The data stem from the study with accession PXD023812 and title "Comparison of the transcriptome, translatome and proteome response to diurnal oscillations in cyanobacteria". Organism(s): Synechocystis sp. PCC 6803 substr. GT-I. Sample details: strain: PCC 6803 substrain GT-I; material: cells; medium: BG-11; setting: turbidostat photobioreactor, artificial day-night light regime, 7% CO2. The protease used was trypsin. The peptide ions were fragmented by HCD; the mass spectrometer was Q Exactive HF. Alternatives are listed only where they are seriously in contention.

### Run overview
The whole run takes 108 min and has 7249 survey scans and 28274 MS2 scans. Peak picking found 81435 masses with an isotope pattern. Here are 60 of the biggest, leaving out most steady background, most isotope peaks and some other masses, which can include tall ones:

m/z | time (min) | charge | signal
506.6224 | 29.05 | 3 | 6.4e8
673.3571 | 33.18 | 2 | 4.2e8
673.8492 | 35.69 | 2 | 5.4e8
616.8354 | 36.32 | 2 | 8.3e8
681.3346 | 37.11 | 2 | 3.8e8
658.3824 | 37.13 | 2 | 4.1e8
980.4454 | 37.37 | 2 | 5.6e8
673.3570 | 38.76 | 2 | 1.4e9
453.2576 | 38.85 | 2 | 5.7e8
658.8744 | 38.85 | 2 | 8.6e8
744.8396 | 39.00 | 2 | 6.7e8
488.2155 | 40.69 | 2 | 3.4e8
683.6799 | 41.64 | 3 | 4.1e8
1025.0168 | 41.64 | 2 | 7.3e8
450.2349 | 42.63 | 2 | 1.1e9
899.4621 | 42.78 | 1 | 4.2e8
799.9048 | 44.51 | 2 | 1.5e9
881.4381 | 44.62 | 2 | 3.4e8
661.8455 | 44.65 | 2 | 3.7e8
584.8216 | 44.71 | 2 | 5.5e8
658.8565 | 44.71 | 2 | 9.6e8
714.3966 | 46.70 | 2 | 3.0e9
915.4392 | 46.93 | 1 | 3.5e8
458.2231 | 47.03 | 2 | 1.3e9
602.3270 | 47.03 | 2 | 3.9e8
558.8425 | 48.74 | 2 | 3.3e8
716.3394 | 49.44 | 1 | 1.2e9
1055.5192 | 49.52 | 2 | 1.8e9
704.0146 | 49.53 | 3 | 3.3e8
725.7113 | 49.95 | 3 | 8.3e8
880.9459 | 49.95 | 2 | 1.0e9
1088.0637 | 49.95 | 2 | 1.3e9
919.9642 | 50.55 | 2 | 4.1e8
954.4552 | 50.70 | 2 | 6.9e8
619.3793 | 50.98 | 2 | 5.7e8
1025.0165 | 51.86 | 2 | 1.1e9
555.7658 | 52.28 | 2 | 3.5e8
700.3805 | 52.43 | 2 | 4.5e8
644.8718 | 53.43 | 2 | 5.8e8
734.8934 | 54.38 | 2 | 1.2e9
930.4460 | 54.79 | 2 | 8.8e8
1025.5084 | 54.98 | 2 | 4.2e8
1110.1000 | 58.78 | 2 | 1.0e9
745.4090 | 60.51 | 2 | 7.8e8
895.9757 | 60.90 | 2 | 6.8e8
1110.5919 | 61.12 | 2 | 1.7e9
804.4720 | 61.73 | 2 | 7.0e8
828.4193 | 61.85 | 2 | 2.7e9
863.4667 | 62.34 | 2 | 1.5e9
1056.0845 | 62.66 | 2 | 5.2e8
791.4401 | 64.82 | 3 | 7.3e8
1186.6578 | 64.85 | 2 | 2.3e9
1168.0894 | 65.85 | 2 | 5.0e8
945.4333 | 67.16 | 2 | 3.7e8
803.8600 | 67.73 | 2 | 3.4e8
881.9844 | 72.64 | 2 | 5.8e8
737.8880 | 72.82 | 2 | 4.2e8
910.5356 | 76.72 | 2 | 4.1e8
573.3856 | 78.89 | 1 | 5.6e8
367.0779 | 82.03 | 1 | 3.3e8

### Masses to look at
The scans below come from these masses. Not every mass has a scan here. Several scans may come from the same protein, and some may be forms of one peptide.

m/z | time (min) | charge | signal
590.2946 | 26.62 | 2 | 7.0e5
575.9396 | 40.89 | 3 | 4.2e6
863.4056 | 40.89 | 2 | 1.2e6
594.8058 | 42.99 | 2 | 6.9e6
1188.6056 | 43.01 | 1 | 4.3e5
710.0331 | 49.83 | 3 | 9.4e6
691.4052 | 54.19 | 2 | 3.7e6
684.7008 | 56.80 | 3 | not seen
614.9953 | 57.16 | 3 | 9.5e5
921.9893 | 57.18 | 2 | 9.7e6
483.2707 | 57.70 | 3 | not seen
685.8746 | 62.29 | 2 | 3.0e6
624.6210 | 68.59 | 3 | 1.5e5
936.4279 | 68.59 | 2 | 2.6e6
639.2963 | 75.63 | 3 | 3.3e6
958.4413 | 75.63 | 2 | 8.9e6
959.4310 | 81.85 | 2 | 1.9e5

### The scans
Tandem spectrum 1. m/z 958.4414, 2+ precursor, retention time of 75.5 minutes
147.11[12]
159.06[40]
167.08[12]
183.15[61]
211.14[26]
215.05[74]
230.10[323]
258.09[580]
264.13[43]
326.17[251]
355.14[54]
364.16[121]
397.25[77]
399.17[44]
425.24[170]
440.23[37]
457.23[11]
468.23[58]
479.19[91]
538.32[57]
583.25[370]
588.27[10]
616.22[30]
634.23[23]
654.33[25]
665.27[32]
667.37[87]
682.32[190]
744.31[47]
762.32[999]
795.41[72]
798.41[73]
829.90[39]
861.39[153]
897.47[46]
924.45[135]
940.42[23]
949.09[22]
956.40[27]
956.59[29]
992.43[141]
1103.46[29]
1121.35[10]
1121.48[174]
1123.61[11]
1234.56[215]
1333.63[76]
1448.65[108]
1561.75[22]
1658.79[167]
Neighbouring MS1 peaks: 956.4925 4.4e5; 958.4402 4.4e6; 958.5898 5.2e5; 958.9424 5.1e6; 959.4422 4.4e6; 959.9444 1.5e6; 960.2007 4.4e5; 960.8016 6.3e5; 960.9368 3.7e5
Call: [Delta:H(2)C(2)]-AC[Carbamidomethyl]PLDVLEMVPWDGC[Carbamidomethyl]K
Reliability: 90%
Annotation: 762.32: y6 | 258.09: b2 | 583.25: b5 | 230.10: a2 | 326.17: PLD internal | 1234.56: y10 | 682.32: b6 | 1121.48: y9 | 425.24: PLDV internal | 1658.79: y14 | 861.39: y7 | 992.43: y8 | 924.45: b8 | 364.16: y3 | 1448.65: y12 | 479.19: y4 | 667.37: PLDVLE internal | 1333.63: y11 | 795.41: b7 | 183.15: PL-CO internal | 468.23: b4 | 538.32: PLDVL internal | 355.14: b3 | 744.31: y6-H2O | 399.17: PWD internal | 829.90: y14(2+) | 440.23: a4 | 665.27: y5 | 616.22: PWDGC[Carbamidomethyl] internal | 1103.46: y9-H2O | 211.14: PL internal | 654.33: a6 | 1561.75: y13 | 147.11: y1 | 457.23: DVLE internal

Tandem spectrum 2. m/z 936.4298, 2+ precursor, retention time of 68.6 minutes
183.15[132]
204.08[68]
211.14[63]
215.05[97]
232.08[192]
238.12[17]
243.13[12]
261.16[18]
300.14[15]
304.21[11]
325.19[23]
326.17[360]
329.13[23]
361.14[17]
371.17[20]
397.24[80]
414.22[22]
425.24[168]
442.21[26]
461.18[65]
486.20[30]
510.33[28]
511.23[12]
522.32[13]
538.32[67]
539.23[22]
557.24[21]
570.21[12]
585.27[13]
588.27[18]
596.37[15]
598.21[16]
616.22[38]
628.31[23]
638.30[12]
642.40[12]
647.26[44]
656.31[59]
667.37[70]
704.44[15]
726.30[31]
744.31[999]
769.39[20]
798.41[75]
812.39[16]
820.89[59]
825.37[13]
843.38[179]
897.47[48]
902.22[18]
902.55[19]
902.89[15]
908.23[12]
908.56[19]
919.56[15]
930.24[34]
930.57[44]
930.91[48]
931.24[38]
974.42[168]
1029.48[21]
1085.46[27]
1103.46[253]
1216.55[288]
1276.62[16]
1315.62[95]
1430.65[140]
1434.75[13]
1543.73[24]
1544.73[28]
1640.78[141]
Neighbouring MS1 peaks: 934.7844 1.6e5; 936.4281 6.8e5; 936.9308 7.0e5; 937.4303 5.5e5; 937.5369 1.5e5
Call: AC[Carbamidomethyl]PLDVLEMVPWD[Dehydrated]GC[Carbamidomethyl]K
Reliability: 90%
Annotation: 744.31: y6 | 326.17: PLD internal | 1216.55: y10 | 1103.46: y9 | 232.08: b2 | 843.38: y7 | 425.24: PLDV internal | 974.42: y8 | 1640.78: y14 | 1430.65: y12 | 183.15: PL-CO internal | 1315.62: y11 | 667.37: PLDVLE internal | 204.08: a2 | 538.32: PLDVL internal | 461.18: y4 | 211.14: PL internal | 820.89: y14(2+) | 656.31: b6 | 647.26: y5 | 726.30: y6-H2O | 486.20: C[Carbamidomethyl]PLD internal | 1544.73: y13+i | 1085.46: y9-H2O | 442.21: b4 | 1543.73: y13 | 329.13: b3 | 628.31: a6 | 539.23: b5-H2O | 414.22: a4 | 557.24: b5 | 1029.48: b9 | 371.17: C[Carbamidomethyl]PL internal | 769.39: b7 | 598.21: PWD[Dehydrated]GC[Carbamidomethyl] internal | 825.37: y7-H2O | 243.13: LE internal | 638.30: b6-H2O

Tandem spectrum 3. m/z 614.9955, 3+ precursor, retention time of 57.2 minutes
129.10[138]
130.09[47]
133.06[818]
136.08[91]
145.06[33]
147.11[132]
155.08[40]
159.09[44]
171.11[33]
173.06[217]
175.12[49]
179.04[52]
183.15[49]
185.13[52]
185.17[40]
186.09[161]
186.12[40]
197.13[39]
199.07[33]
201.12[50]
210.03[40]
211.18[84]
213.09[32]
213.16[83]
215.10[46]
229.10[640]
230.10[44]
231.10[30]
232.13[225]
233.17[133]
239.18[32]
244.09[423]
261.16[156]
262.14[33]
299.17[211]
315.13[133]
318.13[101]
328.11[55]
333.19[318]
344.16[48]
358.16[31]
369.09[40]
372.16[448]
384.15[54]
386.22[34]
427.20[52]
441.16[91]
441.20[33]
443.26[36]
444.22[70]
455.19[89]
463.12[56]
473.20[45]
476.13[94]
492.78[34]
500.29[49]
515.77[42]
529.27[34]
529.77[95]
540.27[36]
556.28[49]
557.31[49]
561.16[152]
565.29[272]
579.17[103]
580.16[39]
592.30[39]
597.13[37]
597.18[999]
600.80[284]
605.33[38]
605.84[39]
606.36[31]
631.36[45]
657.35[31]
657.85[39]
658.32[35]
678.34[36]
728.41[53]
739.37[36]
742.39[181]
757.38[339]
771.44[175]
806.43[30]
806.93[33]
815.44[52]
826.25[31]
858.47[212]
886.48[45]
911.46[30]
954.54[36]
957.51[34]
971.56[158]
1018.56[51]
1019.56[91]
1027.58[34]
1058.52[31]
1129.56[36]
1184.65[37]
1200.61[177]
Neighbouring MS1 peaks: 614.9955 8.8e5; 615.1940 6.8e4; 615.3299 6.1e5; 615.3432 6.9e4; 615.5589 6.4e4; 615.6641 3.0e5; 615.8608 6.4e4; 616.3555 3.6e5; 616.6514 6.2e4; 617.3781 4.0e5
Call: DGAASAGKVPGFAALGQIVN
Reliability: 99%
Annotation: 133.06: y1 | 244.09: b3 | 757.38: b9 | 600.80: b14(2+) | 565.29: b13(2+) | 232.13: y2 | 173.06: b2 | 299.17: LGQ internal | 1200.61: b14 | 315.13: b4 | 529.77: b12(2+) | 455.19: b6-H2O | 444.22: PGFAA internal | 384.15: b5-H2O | 557.31: PGFAAL internal | 556.28: b13-H2O(2+) | 215.10: y2-NH3 | 473.20: b6 | 739.37: b9-H2O | 1129.56: b13 | 658.32: b8 | 806.93: b18(2+)+i | 145.06: a2 | 1058.52: b12 | 806.43: b18(2+) | 911.46: b11

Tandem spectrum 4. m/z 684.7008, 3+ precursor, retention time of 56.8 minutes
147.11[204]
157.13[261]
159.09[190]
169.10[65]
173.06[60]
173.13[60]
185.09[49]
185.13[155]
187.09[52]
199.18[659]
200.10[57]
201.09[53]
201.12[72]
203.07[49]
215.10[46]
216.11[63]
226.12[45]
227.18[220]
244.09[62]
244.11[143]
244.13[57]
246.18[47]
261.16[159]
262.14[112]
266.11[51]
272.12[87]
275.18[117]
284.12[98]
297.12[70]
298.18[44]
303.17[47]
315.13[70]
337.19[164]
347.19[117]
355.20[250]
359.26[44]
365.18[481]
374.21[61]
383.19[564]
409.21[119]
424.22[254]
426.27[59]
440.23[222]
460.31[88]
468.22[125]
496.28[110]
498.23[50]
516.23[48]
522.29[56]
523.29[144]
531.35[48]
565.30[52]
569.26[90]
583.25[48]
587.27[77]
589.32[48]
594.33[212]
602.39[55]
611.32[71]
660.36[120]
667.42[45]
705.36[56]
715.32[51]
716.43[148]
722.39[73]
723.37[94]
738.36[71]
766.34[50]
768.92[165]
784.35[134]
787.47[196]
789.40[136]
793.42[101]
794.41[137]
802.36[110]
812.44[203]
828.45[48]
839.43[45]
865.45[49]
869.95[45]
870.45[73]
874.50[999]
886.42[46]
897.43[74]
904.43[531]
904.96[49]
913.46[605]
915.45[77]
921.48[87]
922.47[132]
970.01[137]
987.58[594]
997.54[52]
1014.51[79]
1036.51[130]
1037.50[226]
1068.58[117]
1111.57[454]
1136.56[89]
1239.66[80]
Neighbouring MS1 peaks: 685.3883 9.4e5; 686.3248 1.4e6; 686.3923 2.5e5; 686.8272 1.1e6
Call: LLSDSPSLKPYLSEIFDK
Reliability: 99%
Annotation: 199.18: a2 | 913.46: y16(2+) | 1111.57: y9 | 227.18: b2 | 147.11: y1 | 812.44: y14(2+) | 768.92: y13(2+) | 970.01: y17(2+) | 409.21: y3 | 262.14: y2 | 272.12: SPS internal | 1239.66: y10 | 1014.51: y8 | 870.45: y15(2+)+i | 738.36: y6 | 374.21: PYL internal | 426.27: PSLK internal | 244.13: y2-H2O | 522.29: y4 | 869.95: y15(2+) | 298.18: PSL internal

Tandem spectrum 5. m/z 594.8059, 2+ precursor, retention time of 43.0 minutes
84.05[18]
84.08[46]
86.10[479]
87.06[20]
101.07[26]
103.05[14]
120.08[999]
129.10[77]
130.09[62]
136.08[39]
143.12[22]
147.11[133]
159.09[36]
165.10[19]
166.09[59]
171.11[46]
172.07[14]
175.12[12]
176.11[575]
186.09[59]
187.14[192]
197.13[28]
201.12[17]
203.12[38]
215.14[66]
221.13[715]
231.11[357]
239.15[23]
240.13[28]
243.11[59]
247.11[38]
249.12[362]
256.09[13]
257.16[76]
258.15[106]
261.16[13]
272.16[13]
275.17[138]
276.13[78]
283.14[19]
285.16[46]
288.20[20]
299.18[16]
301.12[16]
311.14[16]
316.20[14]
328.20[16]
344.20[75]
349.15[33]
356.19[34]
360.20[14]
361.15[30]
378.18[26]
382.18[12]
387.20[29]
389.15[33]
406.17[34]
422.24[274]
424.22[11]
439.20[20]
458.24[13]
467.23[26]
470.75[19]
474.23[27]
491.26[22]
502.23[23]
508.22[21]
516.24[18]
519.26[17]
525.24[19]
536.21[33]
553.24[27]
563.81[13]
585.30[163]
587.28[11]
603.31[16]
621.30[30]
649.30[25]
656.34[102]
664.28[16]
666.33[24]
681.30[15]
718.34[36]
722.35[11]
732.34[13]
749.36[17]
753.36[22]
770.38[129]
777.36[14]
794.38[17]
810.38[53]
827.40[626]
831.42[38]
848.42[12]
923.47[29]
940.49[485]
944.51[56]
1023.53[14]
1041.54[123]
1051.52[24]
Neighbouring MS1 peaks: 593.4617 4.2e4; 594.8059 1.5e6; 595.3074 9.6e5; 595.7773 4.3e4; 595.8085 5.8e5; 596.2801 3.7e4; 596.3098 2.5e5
Call: FTLGNAYFQK
Reliability: 99%
Annotation: 120.08: immonium F | 221.13: a2 | 827.40: y7 | 940.49: y8 | 86.10: immonium L/I | 249.12: b2 | 231.11: b2-H2O | 422.24: y3 | 187.14: TL-CO internal | 585.30: y4 | 275.17: y2 | 147.11: y1 | 770.38: y6 | 1041.54: y9 | 258.15: y2-NH3 | 656.34: y5 | 276.13: FQ internal | 129.10: y1-H2O | 257.16: y2-H2O | 344.20: b3-H2O | 215.14: TL internal | 130.09: y1-NH3 | 243.11: GNA internal | 810.38: y7-NH3 | 171.11: LG internal | 285.16: LGN internal | 84.08: immonium K-NH3 | 136.08: immonium Y | 356.19: LGNA internal | 406.17: GNAY internal | 349.15: NAY internal | 923.47: y8-NH3 | 197.13: TL-H2O internal | 101.07: immonium Q | 143.12: LG-CO internal | 753.36: y6-NH3 | 439.20: YFQ internal | 87.06: immonium N | 283.14: YF-CO internal | 470.75: y8(2+) | 84.05: immonium Q-NH3 | 516.24: b5-NH3 | 749.36: b7-H2O | 311.14: YF internal | 1023.53: y9-H2O | 172.07: GN internal | 272.16: TLG internal | 382.18: AYF internal | 587.28: b6-NH3

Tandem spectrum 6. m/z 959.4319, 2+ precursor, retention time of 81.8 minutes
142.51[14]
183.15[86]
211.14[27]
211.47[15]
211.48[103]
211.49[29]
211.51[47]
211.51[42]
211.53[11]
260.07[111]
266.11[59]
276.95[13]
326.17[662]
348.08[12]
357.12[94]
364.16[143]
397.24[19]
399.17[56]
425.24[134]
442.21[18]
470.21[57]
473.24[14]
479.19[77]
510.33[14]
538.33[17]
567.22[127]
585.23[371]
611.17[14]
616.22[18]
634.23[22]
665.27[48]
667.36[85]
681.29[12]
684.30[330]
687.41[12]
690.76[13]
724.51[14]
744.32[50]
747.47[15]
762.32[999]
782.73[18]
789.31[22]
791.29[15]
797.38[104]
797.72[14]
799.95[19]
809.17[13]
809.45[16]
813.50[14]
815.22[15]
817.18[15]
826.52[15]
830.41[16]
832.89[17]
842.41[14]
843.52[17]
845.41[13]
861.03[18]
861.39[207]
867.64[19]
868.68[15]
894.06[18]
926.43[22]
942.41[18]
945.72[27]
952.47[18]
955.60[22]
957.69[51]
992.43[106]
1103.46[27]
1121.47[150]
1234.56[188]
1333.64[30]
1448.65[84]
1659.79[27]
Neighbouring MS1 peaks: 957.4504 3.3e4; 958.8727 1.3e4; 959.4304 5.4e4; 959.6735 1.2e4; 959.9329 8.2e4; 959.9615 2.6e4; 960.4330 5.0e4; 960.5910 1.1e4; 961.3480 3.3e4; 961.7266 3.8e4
Against scan 1, the neutral mass is about 1.98 Da heavier. Recurring here: that scan's y5, y6, y7, y8, y9, y10, y11 and y12. Moved by the same mass: that scan's b2 to 260.07, b3 to 357.12, b4 to 470.21, b5 to 585.23, b6 to 684.30.
Call: [Formyl]-AC[Carbamidomethyl]PLDVLEMVPWDGC[Carbamidomethyl]K
Reliability: 90%
Annotation: 762.32: y6 | 326.17: PLD internal | 585.23: b5 | 684.30: b6 | 861.39: y7 | 1234.56: y10 | 1121.47: y9 | 364.16: y3 | 425.24: PLDV internal | 567.22: b5-H2O | 260.07: b2 | 992.43: y8 | 797.38: b7 | 357.12: b3 | 183.15: PL-CO internal | 667.36: PLDVLE internal | 1448.65: y12 | 479.19: y4 | 470.21: b4 | 399.17: PWD internal | 744.32: y6-H2O | 665.27: y5 | 1333.64: y11 | 1103.46: y9-H2O | 211.14: PL internal | 926.43: b8 | 442.21: a4 | 538.33: PLDVL internal | 473.24: VLEM internal

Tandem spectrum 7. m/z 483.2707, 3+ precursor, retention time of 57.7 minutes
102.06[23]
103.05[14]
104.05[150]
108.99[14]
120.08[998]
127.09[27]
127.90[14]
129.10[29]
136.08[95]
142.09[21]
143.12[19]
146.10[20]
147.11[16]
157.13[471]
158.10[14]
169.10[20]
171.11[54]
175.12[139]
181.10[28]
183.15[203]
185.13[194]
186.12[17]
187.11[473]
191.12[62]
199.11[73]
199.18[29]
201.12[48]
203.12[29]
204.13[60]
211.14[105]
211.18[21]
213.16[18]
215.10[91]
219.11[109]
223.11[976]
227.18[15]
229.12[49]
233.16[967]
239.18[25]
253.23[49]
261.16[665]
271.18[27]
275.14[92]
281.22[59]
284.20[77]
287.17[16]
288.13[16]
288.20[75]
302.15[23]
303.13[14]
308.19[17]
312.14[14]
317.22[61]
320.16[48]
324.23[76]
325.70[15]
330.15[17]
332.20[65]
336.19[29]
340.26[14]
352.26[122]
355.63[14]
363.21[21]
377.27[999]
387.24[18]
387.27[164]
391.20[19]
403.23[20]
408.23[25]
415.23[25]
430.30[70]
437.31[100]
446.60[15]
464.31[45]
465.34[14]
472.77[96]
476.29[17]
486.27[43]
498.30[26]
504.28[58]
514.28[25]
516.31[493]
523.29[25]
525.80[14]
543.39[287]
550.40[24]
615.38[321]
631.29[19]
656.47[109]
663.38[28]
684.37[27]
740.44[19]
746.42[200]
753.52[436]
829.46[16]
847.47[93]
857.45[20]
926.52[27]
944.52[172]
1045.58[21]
Call: ALFATPTMVEVLR
Reliability: 99%
Annotation: 120.08: immonium F | 516.31: y4 | 157.13: a2 | 615.38: y5 | 746.42: y6 | 185.13: b2 | 944.52: y8 | 387.27: y3 | 104.05: immonium M | 175.12: y1 | 472.77: y8(2+) | 847.47: y7 | 288.20: y2 | 332.20: b3 | 504.28: b5 | 320.16: FAT internal | 486.27: b5-H2O | 926.52: y8-H2O | 271.18: y2-NH3 | 684.37: b7-H2O | 498.30: y4-H2O | 514.28: y9-H2O(2+) | 523.29: y9(2+) | 415.23: y7-H2O(2+) | 102.06: immonium E | 302.15: FAT-H2O internal | 1045.58: y9 | 403.23: b4 | 308.19: y5(2+) | 476.29: a5 | 330.15: PTM internal | 829.46: y7-H2O | 312.14: PTM-H2O internal

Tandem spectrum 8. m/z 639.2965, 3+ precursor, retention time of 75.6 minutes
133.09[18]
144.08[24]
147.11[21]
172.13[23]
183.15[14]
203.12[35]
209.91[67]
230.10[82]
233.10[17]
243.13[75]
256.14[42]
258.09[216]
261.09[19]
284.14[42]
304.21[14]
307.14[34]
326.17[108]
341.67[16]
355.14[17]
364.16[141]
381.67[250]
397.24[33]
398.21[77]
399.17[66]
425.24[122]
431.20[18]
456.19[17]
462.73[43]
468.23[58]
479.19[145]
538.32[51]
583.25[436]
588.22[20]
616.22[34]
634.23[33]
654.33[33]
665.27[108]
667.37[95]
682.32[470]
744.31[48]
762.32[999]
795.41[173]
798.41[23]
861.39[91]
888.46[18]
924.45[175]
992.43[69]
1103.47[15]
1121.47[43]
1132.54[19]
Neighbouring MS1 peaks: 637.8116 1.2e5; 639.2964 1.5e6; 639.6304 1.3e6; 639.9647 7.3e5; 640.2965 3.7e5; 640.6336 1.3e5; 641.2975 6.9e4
The same neutral mass as scan 1, at another charge and at about the same time. Shared peaks include that scan's y1, y3, y4, y5, y6, y7, y8 and y9.
Call: [Delta:H(2)C(2)]-AC[Carbamidomethyl]PLDVLEMVPWDGC[Carbamidomethyl]K
Reliability: 90%
Annotation: 762.32: y6 | 682.32: b6 | 583.25: b5 | 381.67: y6(2+) | 258.09: b2 | 924.45: b8 | 795.41: b7 | 479.19: y4 | 364.16: y3 | 425.24: PLDV internal | 665.27: y5 | 326.17: PLD internal | 667.37: PLDVLE internal | 861.39: y7 | 230.10: a2 | 243.13: LE internal | 992.43: y8 | 399.17: PWD internal | 468.23: b4 | 538.32: PLDVL internal | 744.31: y6-H2O | 1121.47: y9 | 284.14: PW internal | 256.14: PW-CO internal | 616.22: PWDGC[Carbamidomethyl] internal | 307.14: y2 | 654.33: a6 | 147.11: y1 | 261.09: EM internal | 431.20: y7(2+) | 355.14: b3 | 456.19: PWDG internal | 233.10: EM-CO internal | 1103.47: y9-H2O

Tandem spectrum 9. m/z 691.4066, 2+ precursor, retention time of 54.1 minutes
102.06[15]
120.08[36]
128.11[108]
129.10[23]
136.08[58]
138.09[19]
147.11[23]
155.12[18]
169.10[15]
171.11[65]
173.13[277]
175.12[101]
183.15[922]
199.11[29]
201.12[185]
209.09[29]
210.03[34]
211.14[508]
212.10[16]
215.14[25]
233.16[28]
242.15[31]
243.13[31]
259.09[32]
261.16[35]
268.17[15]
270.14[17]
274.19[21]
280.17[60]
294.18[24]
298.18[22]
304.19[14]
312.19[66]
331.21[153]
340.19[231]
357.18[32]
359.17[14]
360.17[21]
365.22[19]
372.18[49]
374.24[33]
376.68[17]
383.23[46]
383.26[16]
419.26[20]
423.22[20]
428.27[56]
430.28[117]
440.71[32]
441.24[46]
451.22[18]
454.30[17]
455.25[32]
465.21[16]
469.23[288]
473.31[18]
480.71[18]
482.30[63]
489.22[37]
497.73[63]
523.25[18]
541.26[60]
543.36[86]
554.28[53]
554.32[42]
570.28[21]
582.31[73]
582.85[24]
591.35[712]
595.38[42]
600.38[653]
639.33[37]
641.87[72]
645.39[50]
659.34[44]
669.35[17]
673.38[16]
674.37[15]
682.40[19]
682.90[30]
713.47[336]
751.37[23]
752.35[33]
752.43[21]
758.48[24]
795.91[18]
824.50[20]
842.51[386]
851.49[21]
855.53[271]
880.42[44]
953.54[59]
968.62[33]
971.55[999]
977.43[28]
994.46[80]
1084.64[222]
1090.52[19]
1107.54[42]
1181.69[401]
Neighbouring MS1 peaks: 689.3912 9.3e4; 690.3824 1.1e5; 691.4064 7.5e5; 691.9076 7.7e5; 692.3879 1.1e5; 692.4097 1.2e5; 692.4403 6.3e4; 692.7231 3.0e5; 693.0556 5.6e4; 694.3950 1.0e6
Call: not identified

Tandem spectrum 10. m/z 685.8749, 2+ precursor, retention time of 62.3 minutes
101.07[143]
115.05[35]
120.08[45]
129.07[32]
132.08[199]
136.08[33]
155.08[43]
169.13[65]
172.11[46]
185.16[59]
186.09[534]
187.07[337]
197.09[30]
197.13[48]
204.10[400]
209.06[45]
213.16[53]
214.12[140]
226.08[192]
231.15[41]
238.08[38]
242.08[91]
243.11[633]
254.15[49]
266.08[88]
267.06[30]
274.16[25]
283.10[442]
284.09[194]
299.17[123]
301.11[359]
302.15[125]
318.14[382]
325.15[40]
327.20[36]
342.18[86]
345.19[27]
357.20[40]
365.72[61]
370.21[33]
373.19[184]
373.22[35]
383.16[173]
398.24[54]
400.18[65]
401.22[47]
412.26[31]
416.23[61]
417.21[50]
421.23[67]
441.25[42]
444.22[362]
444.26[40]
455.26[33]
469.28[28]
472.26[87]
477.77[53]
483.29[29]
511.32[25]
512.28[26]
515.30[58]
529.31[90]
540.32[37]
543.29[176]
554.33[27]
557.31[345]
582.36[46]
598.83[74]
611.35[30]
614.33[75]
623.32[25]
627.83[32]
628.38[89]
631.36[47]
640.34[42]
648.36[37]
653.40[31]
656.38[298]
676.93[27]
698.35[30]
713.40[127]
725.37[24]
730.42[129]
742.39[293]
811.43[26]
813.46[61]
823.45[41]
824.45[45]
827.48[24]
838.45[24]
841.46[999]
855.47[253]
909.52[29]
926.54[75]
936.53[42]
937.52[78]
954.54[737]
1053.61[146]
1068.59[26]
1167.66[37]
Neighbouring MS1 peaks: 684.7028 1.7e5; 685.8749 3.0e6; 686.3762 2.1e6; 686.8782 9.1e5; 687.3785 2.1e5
Call: VPGFAALGQIVNQG
Reliability: 98%
Annotation: 841.46: b9 | 954.54: b10 | 186.09: y2-H2O | 204.10: y2 | 318.14: y3 | 444.22: PGFAA internal | 301.11: y3-NH3 | 557.31: PGFAAL internal | 187.07: y2-NH3 | 656.38: b7 | 373.19: PGFA internal | 543.29: b6 | 1053.61: b11 | 101.07: immonium Q | 713.40: b8 | 302.15: PGF internal | 299.17: LGQ internal | 628.38: a7 | 472.26: b5 | 342.18: VNQ internal | 937.52: b10-NH3 | 926.54: a10 | 169.13: a2 | 400.18: y4-NH3 | 813.46: a9 | 515.30: a6 | 398.24: GQIV internal | 417.21: y4 | 254.15: b3 | 197.13: b2 | 401.22: b4 | 120.08: immonium F | 936.53: b10-H2O | 823.45: b9-H2O | 444.26: a5 | 1167.66: b12 | 327.20: IVN internal | 373.22: a4 | 455.26: QIVN internal | 370.21: ALGQ internal | 412.26: LGQI internal | 698.35: y7-NH3 | 811.43: y8-NH3

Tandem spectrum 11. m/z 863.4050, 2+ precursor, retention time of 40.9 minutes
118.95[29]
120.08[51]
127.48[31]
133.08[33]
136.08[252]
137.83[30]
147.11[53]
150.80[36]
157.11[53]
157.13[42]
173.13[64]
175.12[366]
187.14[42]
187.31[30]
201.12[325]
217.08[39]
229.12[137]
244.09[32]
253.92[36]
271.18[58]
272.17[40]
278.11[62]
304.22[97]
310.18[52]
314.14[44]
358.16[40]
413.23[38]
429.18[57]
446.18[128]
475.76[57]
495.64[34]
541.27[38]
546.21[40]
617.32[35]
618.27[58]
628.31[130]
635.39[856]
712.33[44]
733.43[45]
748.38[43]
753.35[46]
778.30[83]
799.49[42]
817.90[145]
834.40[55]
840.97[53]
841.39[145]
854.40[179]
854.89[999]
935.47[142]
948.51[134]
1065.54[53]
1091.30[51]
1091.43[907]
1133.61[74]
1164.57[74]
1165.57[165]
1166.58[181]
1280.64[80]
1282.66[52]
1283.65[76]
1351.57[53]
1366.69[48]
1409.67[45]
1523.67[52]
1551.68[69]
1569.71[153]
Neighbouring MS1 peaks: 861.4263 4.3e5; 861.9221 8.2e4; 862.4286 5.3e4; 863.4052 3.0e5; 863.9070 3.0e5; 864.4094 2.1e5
Call: RC[Carbamidomethyl]ETAC[Carbamidomethyl]PTDFLSIR
Reliability: 99%
Annotation: 854.89: precursor-NH3(2+) | 1091.43: b9 | 635.39: y5 | 175.12: y1 | 201.12: LS internal | 854.40: precursor-H2O(2+) | 1569.71: y13 | 948.51: y8 | 446.18: b3 | 778.30: b6 | 1280.64: y11 | 1551.68: b13 | 173.13: LS-CO internal | 618.27: b5 | 271.18: y2-NH3 | 157.11: y1-H2O | 1351.57: b11 | 120.08: immonium F | 1409.67: y12 | 314.14: PTD internal | 546.21: b9(2+) | 217.08: TD internal

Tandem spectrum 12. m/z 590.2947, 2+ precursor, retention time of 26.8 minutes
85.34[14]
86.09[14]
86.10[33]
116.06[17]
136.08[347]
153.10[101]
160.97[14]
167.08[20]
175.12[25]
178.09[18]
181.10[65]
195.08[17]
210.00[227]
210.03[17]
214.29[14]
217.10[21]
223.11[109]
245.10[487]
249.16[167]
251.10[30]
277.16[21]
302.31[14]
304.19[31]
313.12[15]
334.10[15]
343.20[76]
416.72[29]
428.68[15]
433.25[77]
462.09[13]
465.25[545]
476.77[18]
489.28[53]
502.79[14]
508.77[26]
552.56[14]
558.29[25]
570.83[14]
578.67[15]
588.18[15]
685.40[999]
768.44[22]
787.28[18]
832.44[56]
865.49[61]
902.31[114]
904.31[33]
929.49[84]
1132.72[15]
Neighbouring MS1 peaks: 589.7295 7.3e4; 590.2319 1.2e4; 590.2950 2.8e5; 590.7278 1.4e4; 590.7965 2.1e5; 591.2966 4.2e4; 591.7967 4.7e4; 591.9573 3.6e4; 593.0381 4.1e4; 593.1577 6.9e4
Call: YSPM[Oxidation]PVSVQR
Reliability: 99%
Annotation: 685.40: y6 | 465.25: y8(2+) | 245.10: PM[Oxidation] internal | 136.08: immonium Y | 223.11: a2 | 929.49: y8 | 433.25: y8-CH4SO(2+) | 343.20: y6(2+) | 865.49: y8-CH4SO | 832.44: y7 | 489.28: y4 | 251.10: b2 | 416.72: y7(2+) | 508.77: y9(2+) | 558.29: precursor-CH4SO(2+) | 175.12: y1 | 768.44: y7-CH4SO | 217.10: PM[Oxidation]-CO internal | 476.77: y9-CH4SO(2+)

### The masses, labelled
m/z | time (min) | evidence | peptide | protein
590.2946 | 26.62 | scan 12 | YSPM[Oxidation]PVSVQR | ssl1972
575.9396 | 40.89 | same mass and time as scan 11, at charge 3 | RC[Carbamidomethyl]ETAC[Carbamidomethyl]PTDFLSIR | psaC
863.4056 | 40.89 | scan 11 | RC[Carbamidomethyl]ETAC[Carbamidomethyl]PTDFLSIR | psaC
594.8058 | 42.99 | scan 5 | FTLGNAYFQK | Sll0837 protein (P73762)
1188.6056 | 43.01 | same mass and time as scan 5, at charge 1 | FTLGNAYFQK | Sll0837 protein (P73762)
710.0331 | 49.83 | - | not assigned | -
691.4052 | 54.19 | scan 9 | not assigned | -
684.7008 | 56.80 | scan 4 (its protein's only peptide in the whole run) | LLSDSPSLKPYLSEIFDK | Slr1813 protein (P73698) (rests on one peptide)
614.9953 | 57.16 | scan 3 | DGAASAGKVPGFAALGQIVN | ssl1972
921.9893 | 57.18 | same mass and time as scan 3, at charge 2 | DGAASAGKVPGFAALGQIVN | ssl1972
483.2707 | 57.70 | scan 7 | ALFATPTMVEVLR | Sll0837 protein (P73762)
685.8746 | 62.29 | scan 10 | VPGFAALGQIVNQG | ssl1972
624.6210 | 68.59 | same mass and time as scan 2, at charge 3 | AC[Carbamidomethyl]PLDVLEMVPWD[Dehydrated]GC[Carbamidomethyl]K | psaC
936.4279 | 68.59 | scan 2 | AC[Carbamidomethyl]PLDVLEMVPWD[Dehydrated]GC[Carbamidomethyl]K | psaC
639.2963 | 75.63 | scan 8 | [Delta:H(2)C(2)]-AC[Carbamidomethyl]PLDVLEMVPWDGC[Carbamidomethyl]K | psaC
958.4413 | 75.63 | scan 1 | [Delta:H(2)C(2)]-AC[Carbamidomethyl]PLDVLEMVPWDGC[Carbamidomethyl]K | psaC
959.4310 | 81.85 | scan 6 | [Formyl]-AC[Carbamidomethyl]PLDVLEMVPWDGC[Carbamidomethyl]K | psaC

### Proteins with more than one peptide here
- Scans 1, 2, 6, 8 and 11: 2 peptides of Photosystem I iron-sulfur center (psaC, P32422). These scans cover residues 20-35 and 53-66 of its 81 residues.
- Scans 3, 10 and 12: 3 peptides of UPF0367 protein ssl1972 (ssl1972, P72925). These scans cover residues 10-19 and 72-93 of its 93 residues.
- Scans 5 and 7: 2 peptides of Sll0837 protein (sll0837, P73762). These scans cover residues 121-130 and 273-285 of its 294 residues.